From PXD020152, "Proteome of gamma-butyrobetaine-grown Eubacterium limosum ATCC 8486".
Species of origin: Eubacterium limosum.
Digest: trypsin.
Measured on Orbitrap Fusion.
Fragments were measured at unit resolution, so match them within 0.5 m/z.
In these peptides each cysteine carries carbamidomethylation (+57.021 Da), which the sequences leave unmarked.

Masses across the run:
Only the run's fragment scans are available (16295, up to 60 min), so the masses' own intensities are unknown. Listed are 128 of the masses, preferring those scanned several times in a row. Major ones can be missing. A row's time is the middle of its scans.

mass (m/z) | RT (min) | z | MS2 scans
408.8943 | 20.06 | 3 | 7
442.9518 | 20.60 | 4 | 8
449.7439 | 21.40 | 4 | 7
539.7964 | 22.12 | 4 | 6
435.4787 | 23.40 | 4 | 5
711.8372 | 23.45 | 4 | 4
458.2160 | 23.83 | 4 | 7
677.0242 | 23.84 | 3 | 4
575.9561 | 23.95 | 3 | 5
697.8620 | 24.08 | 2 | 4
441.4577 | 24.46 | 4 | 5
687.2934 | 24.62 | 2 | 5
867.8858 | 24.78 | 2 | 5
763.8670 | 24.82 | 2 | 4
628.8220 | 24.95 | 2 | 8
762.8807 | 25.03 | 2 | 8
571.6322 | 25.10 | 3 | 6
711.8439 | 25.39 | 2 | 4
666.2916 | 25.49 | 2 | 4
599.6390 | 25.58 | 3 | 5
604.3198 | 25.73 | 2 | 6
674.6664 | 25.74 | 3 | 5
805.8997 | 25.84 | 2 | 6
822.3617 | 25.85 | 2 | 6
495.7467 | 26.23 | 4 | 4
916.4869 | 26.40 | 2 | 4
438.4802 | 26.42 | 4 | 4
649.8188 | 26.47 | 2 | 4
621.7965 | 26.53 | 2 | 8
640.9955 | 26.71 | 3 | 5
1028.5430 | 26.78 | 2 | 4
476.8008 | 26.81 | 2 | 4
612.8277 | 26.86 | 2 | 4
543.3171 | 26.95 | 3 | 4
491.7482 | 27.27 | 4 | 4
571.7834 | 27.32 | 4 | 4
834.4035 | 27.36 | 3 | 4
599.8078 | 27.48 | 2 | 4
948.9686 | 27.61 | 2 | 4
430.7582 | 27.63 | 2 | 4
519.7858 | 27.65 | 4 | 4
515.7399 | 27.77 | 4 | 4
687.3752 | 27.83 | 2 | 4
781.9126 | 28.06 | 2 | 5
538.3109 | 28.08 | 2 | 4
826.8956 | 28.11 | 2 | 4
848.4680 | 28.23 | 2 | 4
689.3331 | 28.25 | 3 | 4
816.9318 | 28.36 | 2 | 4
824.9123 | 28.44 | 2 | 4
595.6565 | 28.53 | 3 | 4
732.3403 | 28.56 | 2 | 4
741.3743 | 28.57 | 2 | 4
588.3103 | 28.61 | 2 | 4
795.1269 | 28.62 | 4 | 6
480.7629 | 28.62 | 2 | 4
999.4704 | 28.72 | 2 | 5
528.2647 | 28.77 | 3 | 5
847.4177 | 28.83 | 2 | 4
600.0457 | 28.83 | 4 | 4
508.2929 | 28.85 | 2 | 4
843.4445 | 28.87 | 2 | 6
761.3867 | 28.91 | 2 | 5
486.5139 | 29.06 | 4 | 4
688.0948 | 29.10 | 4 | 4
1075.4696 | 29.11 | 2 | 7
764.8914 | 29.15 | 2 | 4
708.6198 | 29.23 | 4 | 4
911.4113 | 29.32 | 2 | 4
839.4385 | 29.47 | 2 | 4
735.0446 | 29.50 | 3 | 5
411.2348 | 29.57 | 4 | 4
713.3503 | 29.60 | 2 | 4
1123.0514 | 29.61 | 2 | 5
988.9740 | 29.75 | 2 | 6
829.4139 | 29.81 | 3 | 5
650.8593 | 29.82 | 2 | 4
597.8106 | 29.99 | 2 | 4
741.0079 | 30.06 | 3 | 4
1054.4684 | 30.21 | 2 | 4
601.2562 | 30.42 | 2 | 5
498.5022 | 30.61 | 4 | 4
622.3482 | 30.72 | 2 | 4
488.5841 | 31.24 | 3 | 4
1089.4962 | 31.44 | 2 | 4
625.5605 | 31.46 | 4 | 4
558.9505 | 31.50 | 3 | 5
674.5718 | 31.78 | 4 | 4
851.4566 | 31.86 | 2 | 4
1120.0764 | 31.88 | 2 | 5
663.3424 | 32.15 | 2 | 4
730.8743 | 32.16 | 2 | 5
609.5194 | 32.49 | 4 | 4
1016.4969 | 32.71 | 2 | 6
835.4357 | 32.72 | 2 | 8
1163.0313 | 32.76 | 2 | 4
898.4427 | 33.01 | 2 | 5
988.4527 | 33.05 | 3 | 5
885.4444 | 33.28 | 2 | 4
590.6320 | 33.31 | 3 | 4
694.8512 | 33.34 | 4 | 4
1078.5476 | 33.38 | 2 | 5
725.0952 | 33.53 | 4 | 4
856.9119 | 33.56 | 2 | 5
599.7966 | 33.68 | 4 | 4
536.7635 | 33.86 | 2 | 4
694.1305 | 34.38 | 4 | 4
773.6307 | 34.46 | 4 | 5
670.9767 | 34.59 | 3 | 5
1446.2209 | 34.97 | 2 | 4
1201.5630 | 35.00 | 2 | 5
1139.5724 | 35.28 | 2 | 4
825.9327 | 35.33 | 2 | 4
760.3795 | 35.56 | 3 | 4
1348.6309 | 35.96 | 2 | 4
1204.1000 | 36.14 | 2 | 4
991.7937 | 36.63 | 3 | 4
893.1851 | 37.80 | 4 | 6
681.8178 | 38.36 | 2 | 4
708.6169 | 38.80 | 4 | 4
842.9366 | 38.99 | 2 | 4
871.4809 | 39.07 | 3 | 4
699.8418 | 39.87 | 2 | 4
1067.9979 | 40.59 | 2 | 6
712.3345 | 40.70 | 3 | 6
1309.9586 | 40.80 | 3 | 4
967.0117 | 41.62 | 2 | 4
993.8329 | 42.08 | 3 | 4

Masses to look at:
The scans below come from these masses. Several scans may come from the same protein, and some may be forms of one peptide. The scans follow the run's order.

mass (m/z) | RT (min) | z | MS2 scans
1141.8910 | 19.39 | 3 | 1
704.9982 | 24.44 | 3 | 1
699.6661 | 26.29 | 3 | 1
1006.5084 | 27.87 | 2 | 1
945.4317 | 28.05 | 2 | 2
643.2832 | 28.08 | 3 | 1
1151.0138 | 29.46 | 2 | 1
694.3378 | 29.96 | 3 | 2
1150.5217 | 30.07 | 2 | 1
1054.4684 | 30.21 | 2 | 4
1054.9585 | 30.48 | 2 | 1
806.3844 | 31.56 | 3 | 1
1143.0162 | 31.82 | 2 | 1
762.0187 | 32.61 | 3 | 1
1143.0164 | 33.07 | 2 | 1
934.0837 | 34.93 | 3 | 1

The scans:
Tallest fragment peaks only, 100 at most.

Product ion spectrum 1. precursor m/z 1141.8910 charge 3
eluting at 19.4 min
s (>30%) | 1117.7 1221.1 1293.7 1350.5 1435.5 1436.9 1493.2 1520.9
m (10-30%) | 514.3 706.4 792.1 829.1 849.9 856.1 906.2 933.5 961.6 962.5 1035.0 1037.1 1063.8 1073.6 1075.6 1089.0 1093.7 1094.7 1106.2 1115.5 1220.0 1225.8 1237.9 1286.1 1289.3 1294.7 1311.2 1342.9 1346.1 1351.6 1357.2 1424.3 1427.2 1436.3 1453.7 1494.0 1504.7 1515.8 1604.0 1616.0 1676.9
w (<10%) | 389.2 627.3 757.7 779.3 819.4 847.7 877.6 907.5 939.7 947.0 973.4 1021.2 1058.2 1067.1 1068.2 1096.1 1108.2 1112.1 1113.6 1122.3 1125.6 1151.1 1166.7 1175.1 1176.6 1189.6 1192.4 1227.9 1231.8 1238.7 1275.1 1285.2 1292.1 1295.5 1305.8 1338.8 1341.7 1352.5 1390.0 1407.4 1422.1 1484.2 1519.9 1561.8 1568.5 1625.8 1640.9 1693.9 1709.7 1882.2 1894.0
Matches:
- FAGYDGIIFENQSDRPVYLYIN(+0.98)DDTVELR (confidence 75%)
- FAGYDGIIFENQSDRPVYLYINDDTVELR selected as M+1 (confidence 15%)
Either deamidation, or the instrument picked a heavier isotope.
Fragment annotation for the leading candidate:
m/z 962.5: y8
m/z 1075.6: y9
m/z 856.1: y14 2+
m/z 1035.0: y17 2+
m/z 1221.1: y20 2+
m/z 1293.7: y21 2+
m/z 1350.5: y22 2+
m/z 1407.4: y23 2+
m/z 1435.5: y24 2+
m/z 1493.2: y25 2+
m/z 1113.6: b10
m/z 779.3: b14 2+
m/z 906.2: b16 2+
m/z 1037.1: b18 2+
m/z 1093.7: b19 2+
m/z 1175.1: b20 2+
m/z 1231.8: b21 2+
m/z 1289.3: b22 2+
m/z 1504.7: b26 2+
m/z 1693.9: y14-NH3
m/z 1285.2: y21-H2O 2+
m/z 1341.7: y22-H2O 2+
m/z 1484.2: y25-H2O 2+
m/z 706.4: b7-H2O
m/z 819.4: b8-H2O

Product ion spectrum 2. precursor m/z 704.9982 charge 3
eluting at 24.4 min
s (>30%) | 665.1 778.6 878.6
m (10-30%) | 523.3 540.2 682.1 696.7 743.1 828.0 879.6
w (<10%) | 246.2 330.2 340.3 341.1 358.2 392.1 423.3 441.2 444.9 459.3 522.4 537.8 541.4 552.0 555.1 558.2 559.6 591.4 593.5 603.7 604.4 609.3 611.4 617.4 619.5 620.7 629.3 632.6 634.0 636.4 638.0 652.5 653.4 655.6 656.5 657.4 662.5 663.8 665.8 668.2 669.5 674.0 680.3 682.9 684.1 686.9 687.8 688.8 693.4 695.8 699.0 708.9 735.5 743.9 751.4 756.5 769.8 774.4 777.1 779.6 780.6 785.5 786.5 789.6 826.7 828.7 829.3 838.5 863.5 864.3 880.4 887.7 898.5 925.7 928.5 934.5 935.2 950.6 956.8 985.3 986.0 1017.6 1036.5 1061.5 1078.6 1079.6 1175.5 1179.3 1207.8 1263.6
Matches:
- GSGGVTVARPEGFM(+15.99)AAM(+15.99)TDAR (confidence 99%)
Fragment annotation:
m/z 246.2: y2
m/z 609.3: y5
m/z 680.3: y6
m/z 751.4: y7
m/z 898.5: y8
m/z 523.3: y9 2+
m/z 665.1: y12 2+
m/z 743.1: y13 2+
m/z 778.6: y14 2+
m/z 828.0: y15 2+
m/z 878.6: y16 2+
m/z 358.2: b5
m/z 459.3: b6
m/z 558.2: b7
m/z 629.3: b8
m/z 785.5: b9
m/z 682.1: b14 2+
m/z 340.3: b5-H2O
m/z 540.2: b7-H2O
m/z 611.4: b8-H2O
m/z 541.4: b7-H2O iso1
m/z 786.5: b9 iso1

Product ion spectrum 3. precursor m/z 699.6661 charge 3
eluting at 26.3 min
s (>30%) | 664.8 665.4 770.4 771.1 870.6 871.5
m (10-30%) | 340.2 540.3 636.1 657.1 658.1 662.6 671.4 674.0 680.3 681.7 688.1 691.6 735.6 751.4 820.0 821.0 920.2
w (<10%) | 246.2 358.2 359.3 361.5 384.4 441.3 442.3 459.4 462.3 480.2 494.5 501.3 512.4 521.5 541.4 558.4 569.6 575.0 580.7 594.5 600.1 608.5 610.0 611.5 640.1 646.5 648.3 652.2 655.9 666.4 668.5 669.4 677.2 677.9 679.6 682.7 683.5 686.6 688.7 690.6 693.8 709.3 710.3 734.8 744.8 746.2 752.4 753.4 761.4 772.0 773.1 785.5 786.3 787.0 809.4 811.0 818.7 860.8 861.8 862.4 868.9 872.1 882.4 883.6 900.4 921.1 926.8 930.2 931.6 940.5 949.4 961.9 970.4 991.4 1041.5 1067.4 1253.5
Against scan 2, the neutral mass is about 16.00 Da lighter. The peaks in common include that scan's b5, b7, b9, y2, y6 and y7. Moved by the same mass, divided by the ion's charge: scan 2's b14 2+ to 674.0, y12 2+ to 657.1, y13 2+ to 734.8, y14 2+ to 770.4, y15 2+ to 820.0.
Matches:
- GSGGVTVARPEGFMAAM(+15.99)TDAR (confidence 95%)
Fragment annotation:
m/z 246.2: y2
m/z 462.3: y4
m/z 680.3: y6
m/z 751.4: y7
m/z 657.1: y12 2+
m/z 734.8: y13 2+
m/z 770.4: y14 2+
m/z 820.0: y15 2+
m/z 870.6: y16 2+
m/z 920.2: y17 2+
m/z 358.2: b5
m/z 558.4: b7
m/z 785.5: b9
m/z 674.0: b14 2+
m/z 340.2: b5-H2O
m/z 540.3: b7-H2O
m/z 664.8: b14-H2O 2+
m/z 541.4: b7-H2O iso1
m/z 752.4: y7 iso1
m/z 786.3: b9 iso1

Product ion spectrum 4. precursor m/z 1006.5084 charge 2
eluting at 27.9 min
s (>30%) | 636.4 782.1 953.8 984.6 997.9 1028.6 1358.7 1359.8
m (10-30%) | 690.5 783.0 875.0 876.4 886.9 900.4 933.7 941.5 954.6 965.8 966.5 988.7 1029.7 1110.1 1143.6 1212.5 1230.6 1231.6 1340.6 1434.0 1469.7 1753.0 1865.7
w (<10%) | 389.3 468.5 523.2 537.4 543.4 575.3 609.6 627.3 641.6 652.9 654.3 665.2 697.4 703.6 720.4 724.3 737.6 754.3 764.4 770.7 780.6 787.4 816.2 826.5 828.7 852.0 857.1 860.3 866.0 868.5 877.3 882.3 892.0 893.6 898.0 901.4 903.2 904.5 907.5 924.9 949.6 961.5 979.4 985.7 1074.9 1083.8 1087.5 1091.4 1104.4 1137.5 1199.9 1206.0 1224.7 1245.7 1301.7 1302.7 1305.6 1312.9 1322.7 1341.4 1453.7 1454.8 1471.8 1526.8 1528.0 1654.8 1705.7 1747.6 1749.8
Matches:
- APLTGTIGASN(+0.98)SGGHFGPELK (confidence 99%)
Fragment annotation:
m/z 389.3: y3
m/z 543.4: y5
m/z 690.5: y6
m/z 941.5: y9
m/z 1028.6: y10
m/z 1143.6: y11
m/z 1230.6: y12
m/z 1301.7: y13
m/z 1358.7: y14
m/z 1471.8: y15
m/z 866.0: y18 2+
m/z 984.6: b11
m/z 1322.7: b15
m/z 1469.7: b16
m/z 1526.8: b17
m/z 1753.0: b19
m/z 933.7: b20 2+
m/z 1340.6: y14-H2O
m/z 1453.7: y15-H2O
m/z 1454.8: y15-NH3
m/z 636.4: b7-H2O
m/z 966.5: b11-H2O
m/z 997.9: p-H2O 2+
m/z 985.7: b11 iso1
m/z 1029.7: y10 iso1
m/z 1231.6: y12 iso1
m/z 1341.4: y14-H2O iso1

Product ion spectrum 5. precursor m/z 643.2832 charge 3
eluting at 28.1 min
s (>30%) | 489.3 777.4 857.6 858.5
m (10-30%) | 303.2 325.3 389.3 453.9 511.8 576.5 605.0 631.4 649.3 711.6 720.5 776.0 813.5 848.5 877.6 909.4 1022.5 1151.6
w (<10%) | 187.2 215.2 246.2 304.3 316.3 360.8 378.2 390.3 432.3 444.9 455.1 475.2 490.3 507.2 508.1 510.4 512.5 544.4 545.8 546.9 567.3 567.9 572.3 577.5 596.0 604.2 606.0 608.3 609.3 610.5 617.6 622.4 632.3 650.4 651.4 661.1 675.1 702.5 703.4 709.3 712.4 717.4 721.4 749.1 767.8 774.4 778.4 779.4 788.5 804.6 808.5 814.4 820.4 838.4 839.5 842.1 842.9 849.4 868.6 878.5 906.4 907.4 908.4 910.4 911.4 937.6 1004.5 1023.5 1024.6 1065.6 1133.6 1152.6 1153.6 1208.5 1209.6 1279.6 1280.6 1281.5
Matches:
- DVYETTEALEGACGEGAR (confidence 99%)
Fragment annotation:
m/z 246.2: y2
m/z 303.2: y3
m/z 432.3: y4
m/z 489.3: y5
m/z 649.3: y6
m/z 325.3: y6 2+
m/z 777.4: y8
m/z 389.3: y8 2+
m/z 906.4: y9
m/z 453.9: y9 2+
m/z 510.4: y10 2+
m/z 545.8: y11 2+
m/z 610.5: y12 2+
m/z 661.1: y13 2+
m/z 776.0: y15 2+
m/z 857.6: y16 2+
m/z 215.2: b2
m/z 378.2: b3
m/z 507.2: b4
m/z 608.3: b5
m/z 709.3: b6
m/z 838.4: b7
m/z 909.4: b8
m/z 1022.5: b9
m/z 511.8: b9 2+
m/z 1151.6: b10
m/z 576.5: b10 2+
m/z 1208.5: b11
m/z 605.0: b11 2+
m/z 1279.6: b12
m/z 813.5: b15 2+
m/z 877.6: b17 2+
m/z 848.5: y16-H2O 2+
m/z 820.4: b7-H2O
m/z 1004.5: b9-H2O
m/z 1133.6: b10-H2O
m/z 187.2: a2
m/z 631.4: b12-H2O 2+ or y6-H2O
m/z 711.6: y14 2+ or b13-H2O 2+
m/z 720.5: b13 2+ or y7
m/z 490.3: y5 iso1
m/z 508.1: b4 iso1
m/z 609.3: b5 iso1
m/z 650.4: y6 iso1
m/z 778.4: y8 iso1
m/z 839.5: b7 iso1
m/z 907.4: y9 iso1
m/z 910.4: b8 iso1
m/z 1023.5: b9 iso1
m/z 1152.6: b10 iso1
m/z 1209.6: b11 iso1
m/z 1280.6: b12 iso1

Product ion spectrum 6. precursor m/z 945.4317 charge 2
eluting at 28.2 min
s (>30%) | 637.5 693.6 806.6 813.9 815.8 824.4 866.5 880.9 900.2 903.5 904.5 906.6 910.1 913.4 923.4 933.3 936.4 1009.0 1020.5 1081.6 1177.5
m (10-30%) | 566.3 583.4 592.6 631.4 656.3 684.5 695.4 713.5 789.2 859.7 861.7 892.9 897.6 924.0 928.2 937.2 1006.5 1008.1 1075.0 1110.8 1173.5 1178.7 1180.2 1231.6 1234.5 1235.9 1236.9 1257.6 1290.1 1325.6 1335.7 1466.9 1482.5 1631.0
Matches:
- M(+15.99)IFM(+15.99)TGPLTGTAASCSGR (confidence 99%)
Fragment annotation:
m/z 566.3: y5
m/z 637.5: y6
m/z 866.5: y9
m/z 1177.5: y12
m/z 1234.5: y13
m/z 1335.7: y14
m/z 1482.5: y15
m/z 815.8: y16 2+
m/z 656.3: b5
m/z 713.5: b6
m/z 923.4: b8
m/z 1081.6: b10
m/z 695.4: b6-H2O
m/z 1006.5: b9-H2O
m/z 936.4: p-H2O 2+
m/z 1178.7: y12 iso1

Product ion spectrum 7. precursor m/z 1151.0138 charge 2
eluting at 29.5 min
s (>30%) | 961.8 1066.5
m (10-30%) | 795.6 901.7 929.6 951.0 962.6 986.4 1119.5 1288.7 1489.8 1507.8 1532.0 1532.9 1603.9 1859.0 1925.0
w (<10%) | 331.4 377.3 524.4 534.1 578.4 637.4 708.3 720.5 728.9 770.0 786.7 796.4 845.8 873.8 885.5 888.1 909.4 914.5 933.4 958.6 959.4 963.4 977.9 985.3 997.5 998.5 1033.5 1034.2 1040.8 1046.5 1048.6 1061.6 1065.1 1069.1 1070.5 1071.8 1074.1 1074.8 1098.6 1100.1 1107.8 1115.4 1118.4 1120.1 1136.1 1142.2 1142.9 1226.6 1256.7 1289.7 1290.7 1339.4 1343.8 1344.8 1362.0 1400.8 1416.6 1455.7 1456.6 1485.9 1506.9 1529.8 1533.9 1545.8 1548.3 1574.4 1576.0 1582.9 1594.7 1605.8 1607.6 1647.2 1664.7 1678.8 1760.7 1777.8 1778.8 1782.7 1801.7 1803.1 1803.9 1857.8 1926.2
Matches:
- VACIGPTGEQGCLYSAIM(+15.99)N(+0.98)DK (confidence 90%)
Fragment annotation:
m/z 377.3: y3
m/z 524.4: y4
m/z 637.4: y5
m/z 708.3: y6
m/z 795.6: y7
m/z 958.6: y8
m/z 1071.8: y9
m/z 1288.7: y11
m/z 1545.8: y13
m/z 1857.8: y17
m/z 929.6: y17 2+
m/z 986.4: y18 2+
m/z 331.4: b3
m/z 885.5: b9
m/z 1070.5: b11
m/z 1343.8: b13
m/z 1506.9: b14
m/z 1664.7: b16
m/z 1777.8: b17
m/z 1925.0: b18
m/z 1489.8: b14-NH3
m/z 1142.2: p-H2O 2+
m/z 796.4: y7 iso1
m/z 959.4: y8 iso1
m/z 1289.7: y11 iso1
m/z 1344.8: b13 iso1
m/z 1507.8: b14 iso1

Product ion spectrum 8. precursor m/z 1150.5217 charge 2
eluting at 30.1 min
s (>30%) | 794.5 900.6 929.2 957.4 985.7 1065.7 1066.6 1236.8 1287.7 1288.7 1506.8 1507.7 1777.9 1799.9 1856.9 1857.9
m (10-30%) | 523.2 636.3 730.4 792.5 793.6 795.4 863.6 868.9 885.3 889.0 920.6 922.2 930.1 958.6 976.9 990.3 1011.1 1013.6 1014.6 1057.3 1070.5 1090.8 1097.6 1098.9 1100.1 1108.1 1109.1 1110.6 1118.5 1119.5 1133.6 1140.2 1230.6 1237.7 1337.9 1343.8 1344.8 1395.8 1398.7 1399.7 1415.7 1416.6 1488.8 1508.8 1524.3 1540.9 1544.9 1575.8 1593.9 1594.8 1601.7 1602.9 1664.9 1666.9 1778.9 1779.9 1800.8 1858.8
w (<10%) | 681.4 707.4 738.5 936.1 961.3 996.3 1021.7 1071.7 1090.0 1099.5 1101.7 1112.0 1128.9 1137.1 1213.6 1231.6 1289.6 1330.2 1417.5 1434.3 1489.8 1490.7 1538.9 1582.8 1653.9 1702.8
Compared with scan 7, this peptide measures about 0.98 Da lighter. Shared peaks include scan 7's b9, b13, b14, b16, b17 and y17 2+.
Matches:
- VACIGPTGEQGCLYSAIM(+15.99)NDK (confidence 99%)
Fragment annotation:
m/z 523.2: y4
m/z 636.3: y5
m/z 707.4: y6
m/z 794.5: y7
m/z 957.4: y8
m/z 1287.7: y11
m/z 1415.7: y12
m/z 1544.9: y13
m/z 1601.7: y14
m/z 1702.8: y15
m/z 1799.9: y16
m/z 900.6: y16 2+
m/z 1856.9: y17
m/z 929.2: y17 2+
m/z 985.7: y18 2+
m/z 1065.7: y19 2+
m/z 885.3: b9
m/z 1013.6: b10
m/z 1343.8: b13
m/z 1506.8: b14
m/z 1593.9: b15
m/z 1664.9: b16
m/z 1777.9: b17
m/z 1398.7: y12-NH3
m/z 681.4: b7-H2O
m/z 738.5: b8-H2O
m/z 996.3: b10-NH3
m/z 1488.8: b14-H2O
m/z 1575.8: b15-H2O
m/z 1070.5: b11 or y9
m/z 1213.6: y10-NH3 or b12-NH3
m/z 1230.6: y10 or b12
m/z 795.4: y7 iso1
m/z 958.6: y8 iso1
m/z 1288.7: y11 iso1
m/z 1344.8: b13 iso1
m/z 1399.7: y12-NH3 iso1
m/z 1489.8: b14-H2O iso1
m/z 1507.7: b14 iso1
m/z 1594.8: b15 iso1
m/z 1778.9: b17 iso1
m/z 1800.8: y16 iso1
m/z 1857.9: y17 iso1

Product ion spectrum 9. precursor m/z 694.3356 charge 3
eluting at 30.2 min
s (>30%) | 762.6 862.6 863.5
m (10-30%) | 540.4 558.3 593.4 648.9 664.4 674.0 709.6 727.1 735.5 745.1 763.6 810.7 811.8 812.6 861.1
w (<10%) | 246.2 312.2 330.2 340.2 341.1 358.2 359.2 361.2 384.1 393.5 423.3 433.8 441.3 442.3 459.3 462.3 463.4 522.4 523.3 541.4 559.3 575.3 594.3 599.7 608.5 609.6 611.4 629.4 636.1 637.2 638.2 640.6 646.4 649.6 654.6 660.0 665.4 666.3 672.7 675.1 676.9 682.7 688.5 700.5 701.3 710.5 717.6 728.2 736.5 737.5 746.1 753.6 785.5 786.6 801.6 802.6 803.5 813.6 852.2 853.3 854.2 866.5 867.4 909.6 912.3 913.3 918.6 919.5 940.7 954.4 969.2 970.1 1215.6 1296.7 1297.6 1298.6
Against scan 3, the neutral mass is about 15.99 Da lighter. Shared peaks include that scan's b5, b7, b9, b14 2+, y2 and y4. Shifted by that mass, divided by the ion's charge: that scan's y6 to 664.4, y7 to 735.5, y12 2+ to 648.9, y13 2+ to 727.1, y14 2+ to 762.6.
Matches:
- GSGGVTVARPEGFMAAMTDAR (confidence 99%)
Fragment annotation:
m/z 246.2: y2
m/z 361.2: y3
m/z 462.3: y4
m/z 593.4: y5
m/z 664.4: y6
m/z 735.5: y7
m/z 866.5: y8
m/z 1296.7: y12
m/z 648.9: y12 2+
m/z 727.1: y13 2+
m/z 762.6: y14 2+
m/z 811.8: y15 2+
m/z 862.6: y16 2+
m/z 940.7: y18 2+
m/z 969.2: y19 2+
m/z 358.2: b5
m/z 459.3: b6
m/z 558.3: b7
m/z 629.4: b8
m/z 785.5: b9
m/z 1215.6: b13
m/z 674.0: b14 2+
m/z 709.6: b15 2+
m/z 745.1: b16 2+
m/z 810.7: b17 2+
m/z 861.1: b18 2+
m/z 918.6: b19 2+
m/z 340.2: b5-H2O
m/z 441.3: b6-H2O
m/z 540.4: b7-H2O
m/z 611.4: b8-H2O
m/z 330.2: a5
m/z 359.2: b5 iso1
m/z 442.3: b6-H2O iso1
m/z 463.4: y4 iso1
m/z 541.4: b7-H2O iso1
m/z 559.3: b7 iso1
m/z 594.3: y5 iso1
m/z 665.4: y6 iso1
m/z 736.5: y7 iso1
m/z 786.6: b9 iso1
m/z 867.4: y8 iso1
m/z 1297.6: y12 iso1

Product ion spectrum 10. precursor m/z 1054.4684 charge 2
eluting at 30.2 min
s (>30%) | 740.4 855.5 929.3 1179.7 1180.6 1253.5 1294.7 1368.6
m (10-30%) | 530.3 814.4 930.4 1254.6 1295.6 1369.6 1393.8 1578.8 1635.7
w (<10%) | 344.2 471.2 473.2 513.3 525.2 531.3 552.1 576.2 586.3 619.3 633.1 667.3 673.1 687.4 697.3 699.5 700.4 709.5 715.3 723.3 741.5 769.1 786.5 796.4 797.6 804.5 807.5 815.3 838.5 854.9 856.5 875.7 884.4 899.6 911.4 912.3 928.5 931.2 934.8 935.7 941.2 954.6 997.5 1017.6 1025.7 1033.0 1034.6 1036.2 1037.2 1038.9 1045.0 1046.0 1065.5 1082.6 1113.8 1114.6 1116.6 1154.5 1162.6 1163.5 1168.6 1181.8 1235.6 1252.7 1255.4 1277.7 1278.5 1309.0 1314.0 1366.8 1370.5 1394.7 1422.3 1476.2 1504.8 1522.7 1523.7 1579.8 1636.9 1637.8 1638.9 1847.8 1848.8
Matches:
- YFCDEVDPQVDPLGPDNK (confidence 99%)
Fragment annotation:
m/z 473.2: y4
m/z 530.3: y5
m/z 740.4: y7
m/z 855.5: y8
m/z 954.6: y9
m/z 1082.6: y10
m/z 1179.7: y11
m/z 1294.7: y12
m/z 1393.8: y13
m/z 1522.7: y14
m/z 1637.8: y15
m/z 899.6: y16 2+
m/z 471.2: b3
m/z 586.3: b4
m/z 715.3: b5
m/z 814.4: b6
m/z 929.3: b7
m/z 1154.5: b9
m/z 1253.5: b10
m/z 1368.6: b11
m/z 1578.8: b13
m/z 1635.7: b14
m/z 1847.8: b16
m/z 513.3: y5-NH3
m/z 723.3: y7-NH3
m/z 838.5: y8-NH3
m/z 1065.5: y10-NH3
m/z 1162.6: y11-NH3
m/z 1277.7: y12-NH3
m/z 1504.8: y14-H2O
m/z 697.3: b5-H2O
m/z 796.4: b6-H2O
m/z 911.4: b7-H2O
m/z 1235.6: b10-H2O
m/z 531.3: y5 iso1
m/z 741.5: y7 iso1
m/z 797.6: b6-H2O iso1
m/z 815.3: b6 iso1
m/z 856.5: y8 iso1
m/z 930.4: b7 iso1
m/z 1163.5: y11-NH3 iso1
m/z 1180.6: y11 iso1
m/z 1254.6: b10 iso1
m/z 1278.5: y12-NH3 iso1
m/z 1295.6: y12 iso1
m/z 1369.6: b11 iso1
m/z 1394.7: y13 iso1
m/z 1523.7: y14 iso1
m/z 1579.8: b13 iso1
m/z 1636.9: b14 iso1
m/z 1638.9: y15 iso1
m/z 1848.8: b16 iso1

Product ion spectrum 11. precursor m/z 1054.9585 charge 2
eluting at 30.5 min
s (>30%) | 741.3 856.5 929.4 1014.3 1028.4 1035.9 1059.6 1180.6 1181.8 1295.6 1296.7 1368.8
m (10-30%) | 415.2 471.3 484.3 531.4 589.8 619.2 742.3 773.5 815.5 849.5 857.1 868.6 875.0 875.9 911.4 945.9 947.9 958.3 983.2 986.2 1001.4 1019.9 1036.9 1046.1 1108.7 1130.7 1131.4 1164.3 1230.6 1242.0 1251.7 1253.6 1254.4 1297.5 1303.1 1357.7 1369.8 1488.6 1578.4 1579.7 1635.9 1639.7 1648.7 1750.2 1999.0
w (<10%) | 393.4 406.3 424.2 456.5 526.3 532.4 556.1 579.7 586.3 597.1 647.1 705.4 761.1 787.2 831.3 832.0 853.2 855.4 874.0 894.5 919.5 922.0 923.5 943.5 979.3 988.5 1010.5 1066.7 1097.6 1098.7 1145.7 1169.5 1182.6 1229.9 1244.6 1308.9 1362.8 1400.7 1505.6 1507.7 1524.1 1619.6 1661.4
Against scan 10, this peptide measures about 0.98 Da heavier. The peaks in common include that scan's b3, b4, b7, b10, b11 and b14.
Matches:
- YFCDEVDPQVDPLGPDN(+0.98)K (confidence 75%)
- none of these (confidence 25%)
Fragment annotation:
m/z 531.4: y5
m/z 741.3: y7
m/z 856.5: y8
m/z 1180.6: y11
m/z 1295.6: y12
m/z 471.3: b3
m/z 586.3: b4
m/z 929.4: b7
m/z 1253.6: b10
m/z 1368.8: b11
m/z 1635.9: b14
m/z 911.4: b7-H2O
m/z 1046.1: p-H2O 2+
m/z 532.4: y5 iso1
m/z 742.3: y7 iso1
m/z 1181.8: y11 iso1
m/z 1296.7: y12 iso1
m/z 1369.8: b11 iso1

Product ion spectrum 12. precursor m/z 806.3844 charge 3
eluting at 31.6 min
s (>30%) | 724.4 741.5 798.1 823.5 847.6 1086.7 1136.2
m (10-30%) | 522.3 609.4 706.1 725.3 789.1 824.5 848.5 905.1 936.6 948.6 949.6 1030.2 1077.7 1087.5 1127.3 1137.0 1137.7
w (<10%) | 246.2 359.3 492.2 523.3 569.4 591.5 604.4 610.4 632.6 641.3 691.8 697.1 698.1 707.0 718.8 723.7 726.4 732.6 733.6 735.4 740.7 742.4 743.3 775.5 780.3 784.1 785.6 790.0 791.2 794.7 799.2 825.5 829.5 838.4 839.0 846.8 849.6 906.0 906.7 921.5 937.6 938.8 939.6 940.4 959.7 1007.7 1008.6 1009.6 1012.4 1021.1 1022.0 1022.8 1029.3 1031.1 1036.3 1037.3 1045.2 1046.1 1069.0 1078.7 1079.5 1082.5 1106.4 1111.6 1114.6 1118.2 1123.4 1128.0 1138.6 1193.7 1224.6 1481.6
Matches:
- DGGVYDKADDTSGEALVDSYLVK (confidence 99%)
Fragment annotation:
m/z 359.3: y3
m/z 522.3: y4
m/z 609.4: y5
m/z 724.4: y6
m/z 823.5: y7
m/z 936.6: y8
m/z 1007.7: y9
m/z 1193.7: y11
m/z 1045.2: y19 2+
m/z 921.5: b9
m/z 1137.7: b11
m/z 706.1: b14 2+
m/z 1481.6: b15
m/z 741.5: b15 2+
m/z 798.1: b16 2+
m/z 847.6: b17 2+
m/z 905.1: b18 2+
m/z 948.6: b19 2+
m/z 1030.2: b20 2+
m/z 1086.7: b21 2+
m/z 1136.2: b22 2+
m/z 732.6: b15-H2O 2+
m/z 789.1: b16-H2O 2+
m/z 838.4: b17-H2O 2+
m/z 939.6: b19-H2O 2+
m/z 1021.1: b20-H2O 2+
m/z 1077.7: b21-H2O 2+
m/z 1127.3: b22-H2O 2+
m/z 523.3: y4 iso1
m/z 610.4: y5 iso1
m/z 725.3: y6 iso1
m/z 824.5: y7 iso1
m/z 937.6: y8 iso1
m/z 1008.6: y9 iso1
m/z 1138.6: b11 iso1

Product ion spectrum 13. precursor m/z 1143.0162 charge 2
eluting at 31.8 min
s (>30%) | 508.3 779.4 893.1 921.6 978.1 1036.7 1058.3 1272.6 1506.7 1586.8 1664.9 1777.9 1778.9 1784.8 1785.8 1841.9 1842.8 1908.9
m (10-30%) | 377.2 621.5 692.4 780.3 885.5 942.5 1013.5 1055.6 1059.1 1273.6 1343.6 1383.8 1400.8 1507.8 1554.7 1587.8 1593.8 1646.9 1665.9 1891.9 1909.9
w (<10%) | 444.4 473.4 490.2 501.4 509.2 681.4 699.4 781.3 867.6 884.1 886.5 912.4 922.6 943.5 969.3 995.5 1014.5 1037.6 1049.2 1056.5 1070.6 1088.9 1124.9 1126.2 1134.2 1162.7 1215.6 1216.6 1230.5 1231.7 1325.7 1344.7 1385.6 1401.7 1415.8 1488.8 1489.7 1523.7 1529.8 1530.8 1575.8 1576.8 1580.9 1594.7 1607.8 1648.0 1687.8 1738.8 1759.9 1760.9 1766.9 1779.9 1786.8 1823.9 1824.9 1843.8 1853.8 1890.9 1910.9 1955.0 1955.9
Compared with scan 7, the neutral mass is about 16.00 Da lighter. Recurring here: scan 7's b9, b11, b13, b14, b16, b17 and y3. Moved by the same mass: that scan's b18 to 1908.9, y4 to 508.3, y5 to 621.5, y6 to 692.4, y7 to 779.4.
Matches:
- VACIGPTGEQGCLYSAIMN(+0.98)DK (confidence 90%)
Fragment annotation:
m/z 377.2: y3
m/z 508.3: y4
m/z 621.5: y5
m/z 692.4: y6
m/z 779.4: y7
m/z 942.5: y8
m/z 1055.6: y9
m/z 1215.6: y10
m/z 1272.6: y11
m/z 1400.8: y12
m/z 1529.8: y13
m/z 1586.8: y14
m/z 1687.8: y15
m/z 1784.8: y16
m/z 893.1: y16 2+
m/z 1841.9: y17
m/z 921.6: y17 2+
m/z 1955.0: y18
m/z 978.1: y18 2+
m/z 1058.3: y19 2+
m/z 444.4: b4
m/z 501.4: b5
m/z 699.4: b7
m/z 885.5: b9
m/z 1013.5: b10
m/z 1070.6: b11
m/z 1230.5: b12
m/z 1343.6: b13
m/z 1506.7: b14
m/z 1593.8: b15
m/z 1664.9: b16
m/z 1777.9: b17
m/z 1908.9: b18
m/z 490.2: y4-H2O
m/z 1766.9: y16-H2O
m/z 1823.9: y17-H2O
m/z 1824.9: y17-NH3
m/z 912.4: y17-H2O 2+
m/z 681.4: b7-H2O
m/z 867.6: b9-H2O
m/z 995.5: b10-H2O
m/z 1325.7: b13-H2O
m/z 1488.8: b14-H2O
m/z 1575.8: b15-H2O
m/z 1646.9: b16-H2O
m/z 1759.9: b17-H2O
m/z 1890.9: b18-H2O
m/z 1891.9: b18-NH3
m/z 473.4: a5
m/z 1134.2: p-H2O 2+
m/z 509.2: y4 iso1
m/z 780.3: y7 iso1
m/z 886.5: b9 iso1
m/z 943.5: y8 iso1
m/z 1014.5: b10 iso1
m/z 1056.5: y9 iso1
m/z 1216.6: y10 iso1
m/z 1231.7: b12 iso1
m/z 1273.6: y11 iso1
m/z 1344.7: b13 iso1
m/z 1401.7: y12 iso1
m/z 1507.8: b14 iso1
m/z 1530.8: y13 iso1
m/z 1587.8: y14 iso1
m/z 1594.7: b15 iso1
m/z 1648.0: b16-H2O iso1
m/z 1665.9: b16 iso1
m/z 1778.9: b17 iso1
m/z 1785.8: y16 iso1
m/z 1842.8: y17 iso1
m/z 1909.9: b18 iso1
m/z 1955.9: y18 iso1

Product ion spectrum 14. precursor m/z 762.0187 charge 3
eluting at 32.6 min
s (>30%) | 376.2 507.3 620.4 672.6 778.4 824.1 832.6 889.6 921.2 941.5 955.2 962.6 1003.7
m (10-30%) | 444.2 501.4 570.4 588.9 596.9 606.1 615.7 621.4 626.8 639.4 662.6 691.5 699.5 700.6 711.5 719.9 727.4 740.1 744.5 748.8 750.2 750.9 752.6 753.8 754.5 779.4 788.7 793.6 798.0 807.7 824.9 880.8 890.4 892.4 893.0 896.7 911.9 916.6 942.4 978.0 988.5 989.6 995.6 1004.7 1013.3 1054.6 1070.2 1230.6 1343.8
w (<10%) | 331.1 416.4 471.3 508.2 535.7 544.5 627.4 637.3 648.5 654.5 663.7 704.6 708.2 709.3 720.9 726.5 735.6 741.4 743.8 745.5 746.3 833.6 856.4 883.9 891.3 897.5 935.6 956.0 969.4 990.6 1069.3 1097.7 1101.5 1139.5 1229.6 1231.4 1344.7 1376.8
Relative to scan 13, the neutral mass is about 0.98 Da lighter. Shared peaks include that scan's b5, b7, b12 and y17 2+.
Matches:
- VACIGPTGEQGCLYSAIMNDK (confidence 99%)
Fragment annotation:
m/z 376.2: y3
m/z 507.3: y4
m/z 620.4: y5
m/z 691.5: y6
m/z 778.4: y7
m/z 941.5: y8
m/z 471.3: y8 2+
m/z 1054.6: y9
m/z 793.6: y14 2+
m/z 892.4: y16 2+
m/z 921.2: y17 2+
m/z 501.4: b5
m/z 699.5: b7
m/z 535.7: b11 2+
m/z 1230.6: b12
m/z 672.6: b13 2+
m/z 753.8: b14 2+
m/z 889.6: b17 2+
m/z 955.2: b18 2+
m/z 824.1: b16-H2O 2+
m/z 416.4: a4
m/z 508.2: y4 iso1
m/z 621.4: y5 iso1
m/z 779.4: y7 iso1
m/z 942.4: y8 iso1
m/z 1231.4: b12 iso1

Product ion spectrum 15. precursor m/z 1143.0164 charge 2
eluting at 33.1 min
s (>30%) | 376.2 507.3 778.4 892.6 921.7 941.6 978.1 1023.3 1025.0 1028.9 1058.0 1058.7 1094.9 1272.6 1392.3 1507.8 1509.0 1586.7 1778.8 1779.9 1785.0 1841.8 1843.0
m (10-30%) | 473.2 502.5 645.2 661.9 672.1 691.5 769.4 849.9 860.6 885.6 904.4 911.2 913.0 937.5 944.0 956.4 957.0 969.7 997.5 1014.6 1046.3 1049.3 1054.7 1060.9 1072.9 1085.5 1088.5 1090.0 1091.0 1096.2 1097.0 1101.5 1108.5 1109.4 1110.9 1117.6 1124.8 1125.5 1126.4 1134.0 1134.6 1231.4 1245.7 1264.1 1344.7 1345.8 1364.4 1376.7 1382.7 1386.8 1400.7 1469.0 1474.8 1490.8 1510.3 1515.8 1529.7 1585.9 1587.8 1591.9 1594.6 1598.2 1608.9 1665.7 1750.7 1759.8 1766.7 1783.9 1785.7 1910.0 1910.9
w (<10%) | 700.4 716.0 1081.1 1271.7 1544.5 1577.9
The same precursor as scan 13. A modification may sit on another residue here, which would move the fragments between the two sites. The peaks in common include scan 13's y12, y13, y14, y16, y17, y17 2+, y18 2+ and y19 2+.
Matches:
- VACIGPTGEQ(+0.98)GCLYSAIMNDK (confidence 98%)
Fragment annotation:
m/z 376.2: y3
m/z 507.3: y4
m/z 691.5: y6
m/z 778.4: y7
m/z 941.6: y8
m/z 1054.7: y9
m/z 1271.7: y11
m/z 1400.7: y12
m/z 1529.7: y13
m/z 1586.7: y14
m/z 1785.0: y16
m/z 1841.8: y17
m/z 921.7: y17 2+
m/z 978.1: y18 2+
m/z 1058.0: y19 2+
m/z 885.6: b9
m/z 1014.6: b10
m/z 1231.4: b12
m/z 1344.7: b13
m/z 1507.8: b14
m/z 1594.6: b15
m/z 1665.7: b16
m/z 1778.8: b17
m/z 1910.0: b18
m/z 1382.7: y12-H2O
m/z 997.5: b10-NH3
m/z 1490.8: b14-NH3
m/z 473.2: a5
m/z 1134.0: p-H2O 2+
m/z 1509.0: b14 iso1
m/z 1587.8: y14 iso1
m/z 1779.9: b17 iso1
m/z 1843.0: y17 iso1
m/z 1910.9: b18 iso1

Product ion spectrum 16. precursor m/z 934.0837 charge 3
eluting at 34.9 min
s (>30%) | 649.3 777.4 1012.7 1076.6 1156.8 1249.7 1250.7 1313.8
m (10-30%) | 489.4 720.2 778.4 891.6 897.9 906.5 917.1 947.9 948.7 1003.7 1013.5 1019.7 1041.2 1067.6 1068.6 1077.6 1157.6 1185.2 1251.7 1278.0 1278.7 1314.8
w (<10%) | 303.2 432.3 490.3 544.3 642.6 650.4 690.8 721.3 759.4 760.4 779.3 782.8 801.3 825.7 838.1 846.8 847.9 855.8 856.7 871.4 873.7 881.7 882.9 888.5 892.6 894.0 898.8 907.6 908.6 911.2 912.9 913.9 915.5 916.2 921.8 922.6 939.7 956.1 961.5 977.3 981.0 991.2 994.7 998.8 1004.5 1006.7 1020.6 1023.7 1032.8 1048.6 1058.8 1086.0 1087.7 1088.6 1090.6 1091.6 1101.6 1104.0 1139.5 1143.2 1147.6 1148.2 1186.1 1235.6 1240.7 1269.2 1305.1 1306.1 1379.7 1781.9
Against scan 5, the neutral mass is about 872.40 Da heavier. Shared peaks include that scan's y3, y4, y5, y6, y8 and y9. Moved by the same mass, divided by the ion's charge: that scan's b2 to 1087.7 (b10 here), b4 to 1379.7 (b12 here), b8 to 1781.9 (b16 here), b9 2+ to 947.9 (b17 2+ here), b10 2+ to 1012.7 (b18 2+ here).
Matches:
- DASDLWGKDVYETTEALEGACGEGAR (confidence 99%)
Fragment annotation:
m/z 303.2: y3
m/z 432.3: y4
m/z 489.4: y5
m/z 649.3: y6
m/z 720.2: y7
m/z 777.4: y8
m/z 906.5: y9
m/z 1090.6: y11
m/z 1087.7: b10
m/z 1379.7: b12
m/z 1781.9: b16
m/z 891.6: b16 2+
m/z 947.9: b17 2+
m/z 1012.7: b18 2+
m/z 1041.2: b19 2+
m/z 1076.6: b20 2+
m/z 1156.8: b21 2+
m/z 1185.2: b22 2+
m/z 1249.7: b23 2+
m/z 1278.0: b24 2+
m/z 1313.8: b25 2+
m/z 759.4: y8-H2O
m/z 888.5: y9-H2O
m/z 897.9: y17-H2O 2+
m/z 1003.7: b18-H2O 2+
m/z 1067.6: b20-H2O 2+
m/z 1019.7: y19-H2O 2+ or y10
m/z 490.3: y5 iso1
m/z 650.4: y6 iso1
m/z 721.3: y7 iso1
m/z 778.4: y8 iso1
m/z 907.6: y9 iso1
m/z 1088.6: b10 iso1
m/z 1091.6: y11 iso1

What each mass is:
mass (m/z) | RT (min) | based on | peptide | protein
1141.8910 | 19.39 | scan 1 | FAGYDGIIFENQSDRPVYLYIN(+0.98)DDTVELR (uncertain) | Aldehyde ferredoxin oxidoreductase (A0AAC9W3R8)
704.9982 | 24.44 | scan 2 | GSGGVTVARPEGFM(+15.99)AAM(+15.99)TDAR | Aldehyde ferredoxin oxidoreductase (A0AAC9W3R8)
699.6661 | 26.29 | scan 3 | GSGGVTVARPEGFMAAM(+15.99)TDAR | Aldehyde ferredoxin oxidoreductase (A0AAC9W3R8)
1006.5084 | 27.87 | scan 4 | APLTGTIGASN(+0.98)SGGHFGPELK | Aldehyde ferredoxin oxidoreductase (A0AAC9W3R8)
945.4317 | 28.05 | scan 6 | M(+15.99)IFM(+15.99)TGPLTGTAASCSGR | Aldehyde ferredoxin oxidoreductase (A0AAC9W3R8)
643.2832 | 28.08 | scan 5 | DVYETTEALEGACGEGAR | Aldehyde ferredoxin oxidoreductase (A0AAC9W3R8)
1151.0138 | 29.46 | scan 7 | VACIGPTGEQGCLYSAIM(+15.99)N(+0.98)DK | Aldehyde ferredoxin oxidoreductase (A0AAC9W3R8)
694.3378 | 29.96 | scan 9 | GSGGVTVARPEGFMAAMTDAR | Aldehyde ferredoxin oxidoreductase (A0AAC9W3R8)
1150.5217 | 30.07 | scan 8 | VACIGPTGEQGCLYSAIM(+15.99)NDK | Aldehyde ferredoxin oxidoreductase (A0AAC9W3R8)
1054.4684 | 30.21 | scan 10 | YFCDEVDPQVDPLGPDNK | Aldehyde ferredoxin oxidoreductase (A0AAC9W3R8)
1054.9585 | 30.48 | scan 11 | YFCDEVDPQVDPLGPDN(+0.98)K (uncertain) | Aldehyde ferredoxin oxidoreductase (A0AAC9W3R8), if the peptide is right
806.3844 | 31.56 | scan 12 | DGGVYDKADDTSGEALVDSYLVK | Aldehyde ferredoxin oxidoreductase (A0AAC9W3R8)
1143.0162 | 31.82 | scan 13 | VACIGPTGEQGCLYSAIMN(+0.98)DK | Aldehyde ferredoxin oxidoreductase (A0AAC9W3R8)
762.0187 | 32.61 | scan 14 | VACIGPTGEQGCLYSAIMNDK | Aldehyde ferredoxin oxidoreductase (A0AAC9W3R8)
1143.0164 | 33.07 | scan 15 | VACIGPTGEQ(+0.98)GCLYSAIMNDK | Aldehyde ferredoxin oxidoreductase (A0AAC9W3R8)
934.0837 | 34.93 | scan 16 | DASDLWGKDVYETTEALEGACGEGAR | Aldehyde ferredoxin oxidoreductase (A0AAC9W3R8)

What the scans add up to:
- Scans 1, 2, 3, 4, 5, 6, 7, 8, 9, 10, 12, 13, 14, 15 and 16: 9 peptides of Aldehyde ferredoxin oxidoreductase (B2M23_16025, A0AAC9W3R8). These scans cover residues 41-76, 83-179, 204-224 and 262-284 of its 598 residues. Scan 11 may belong here too.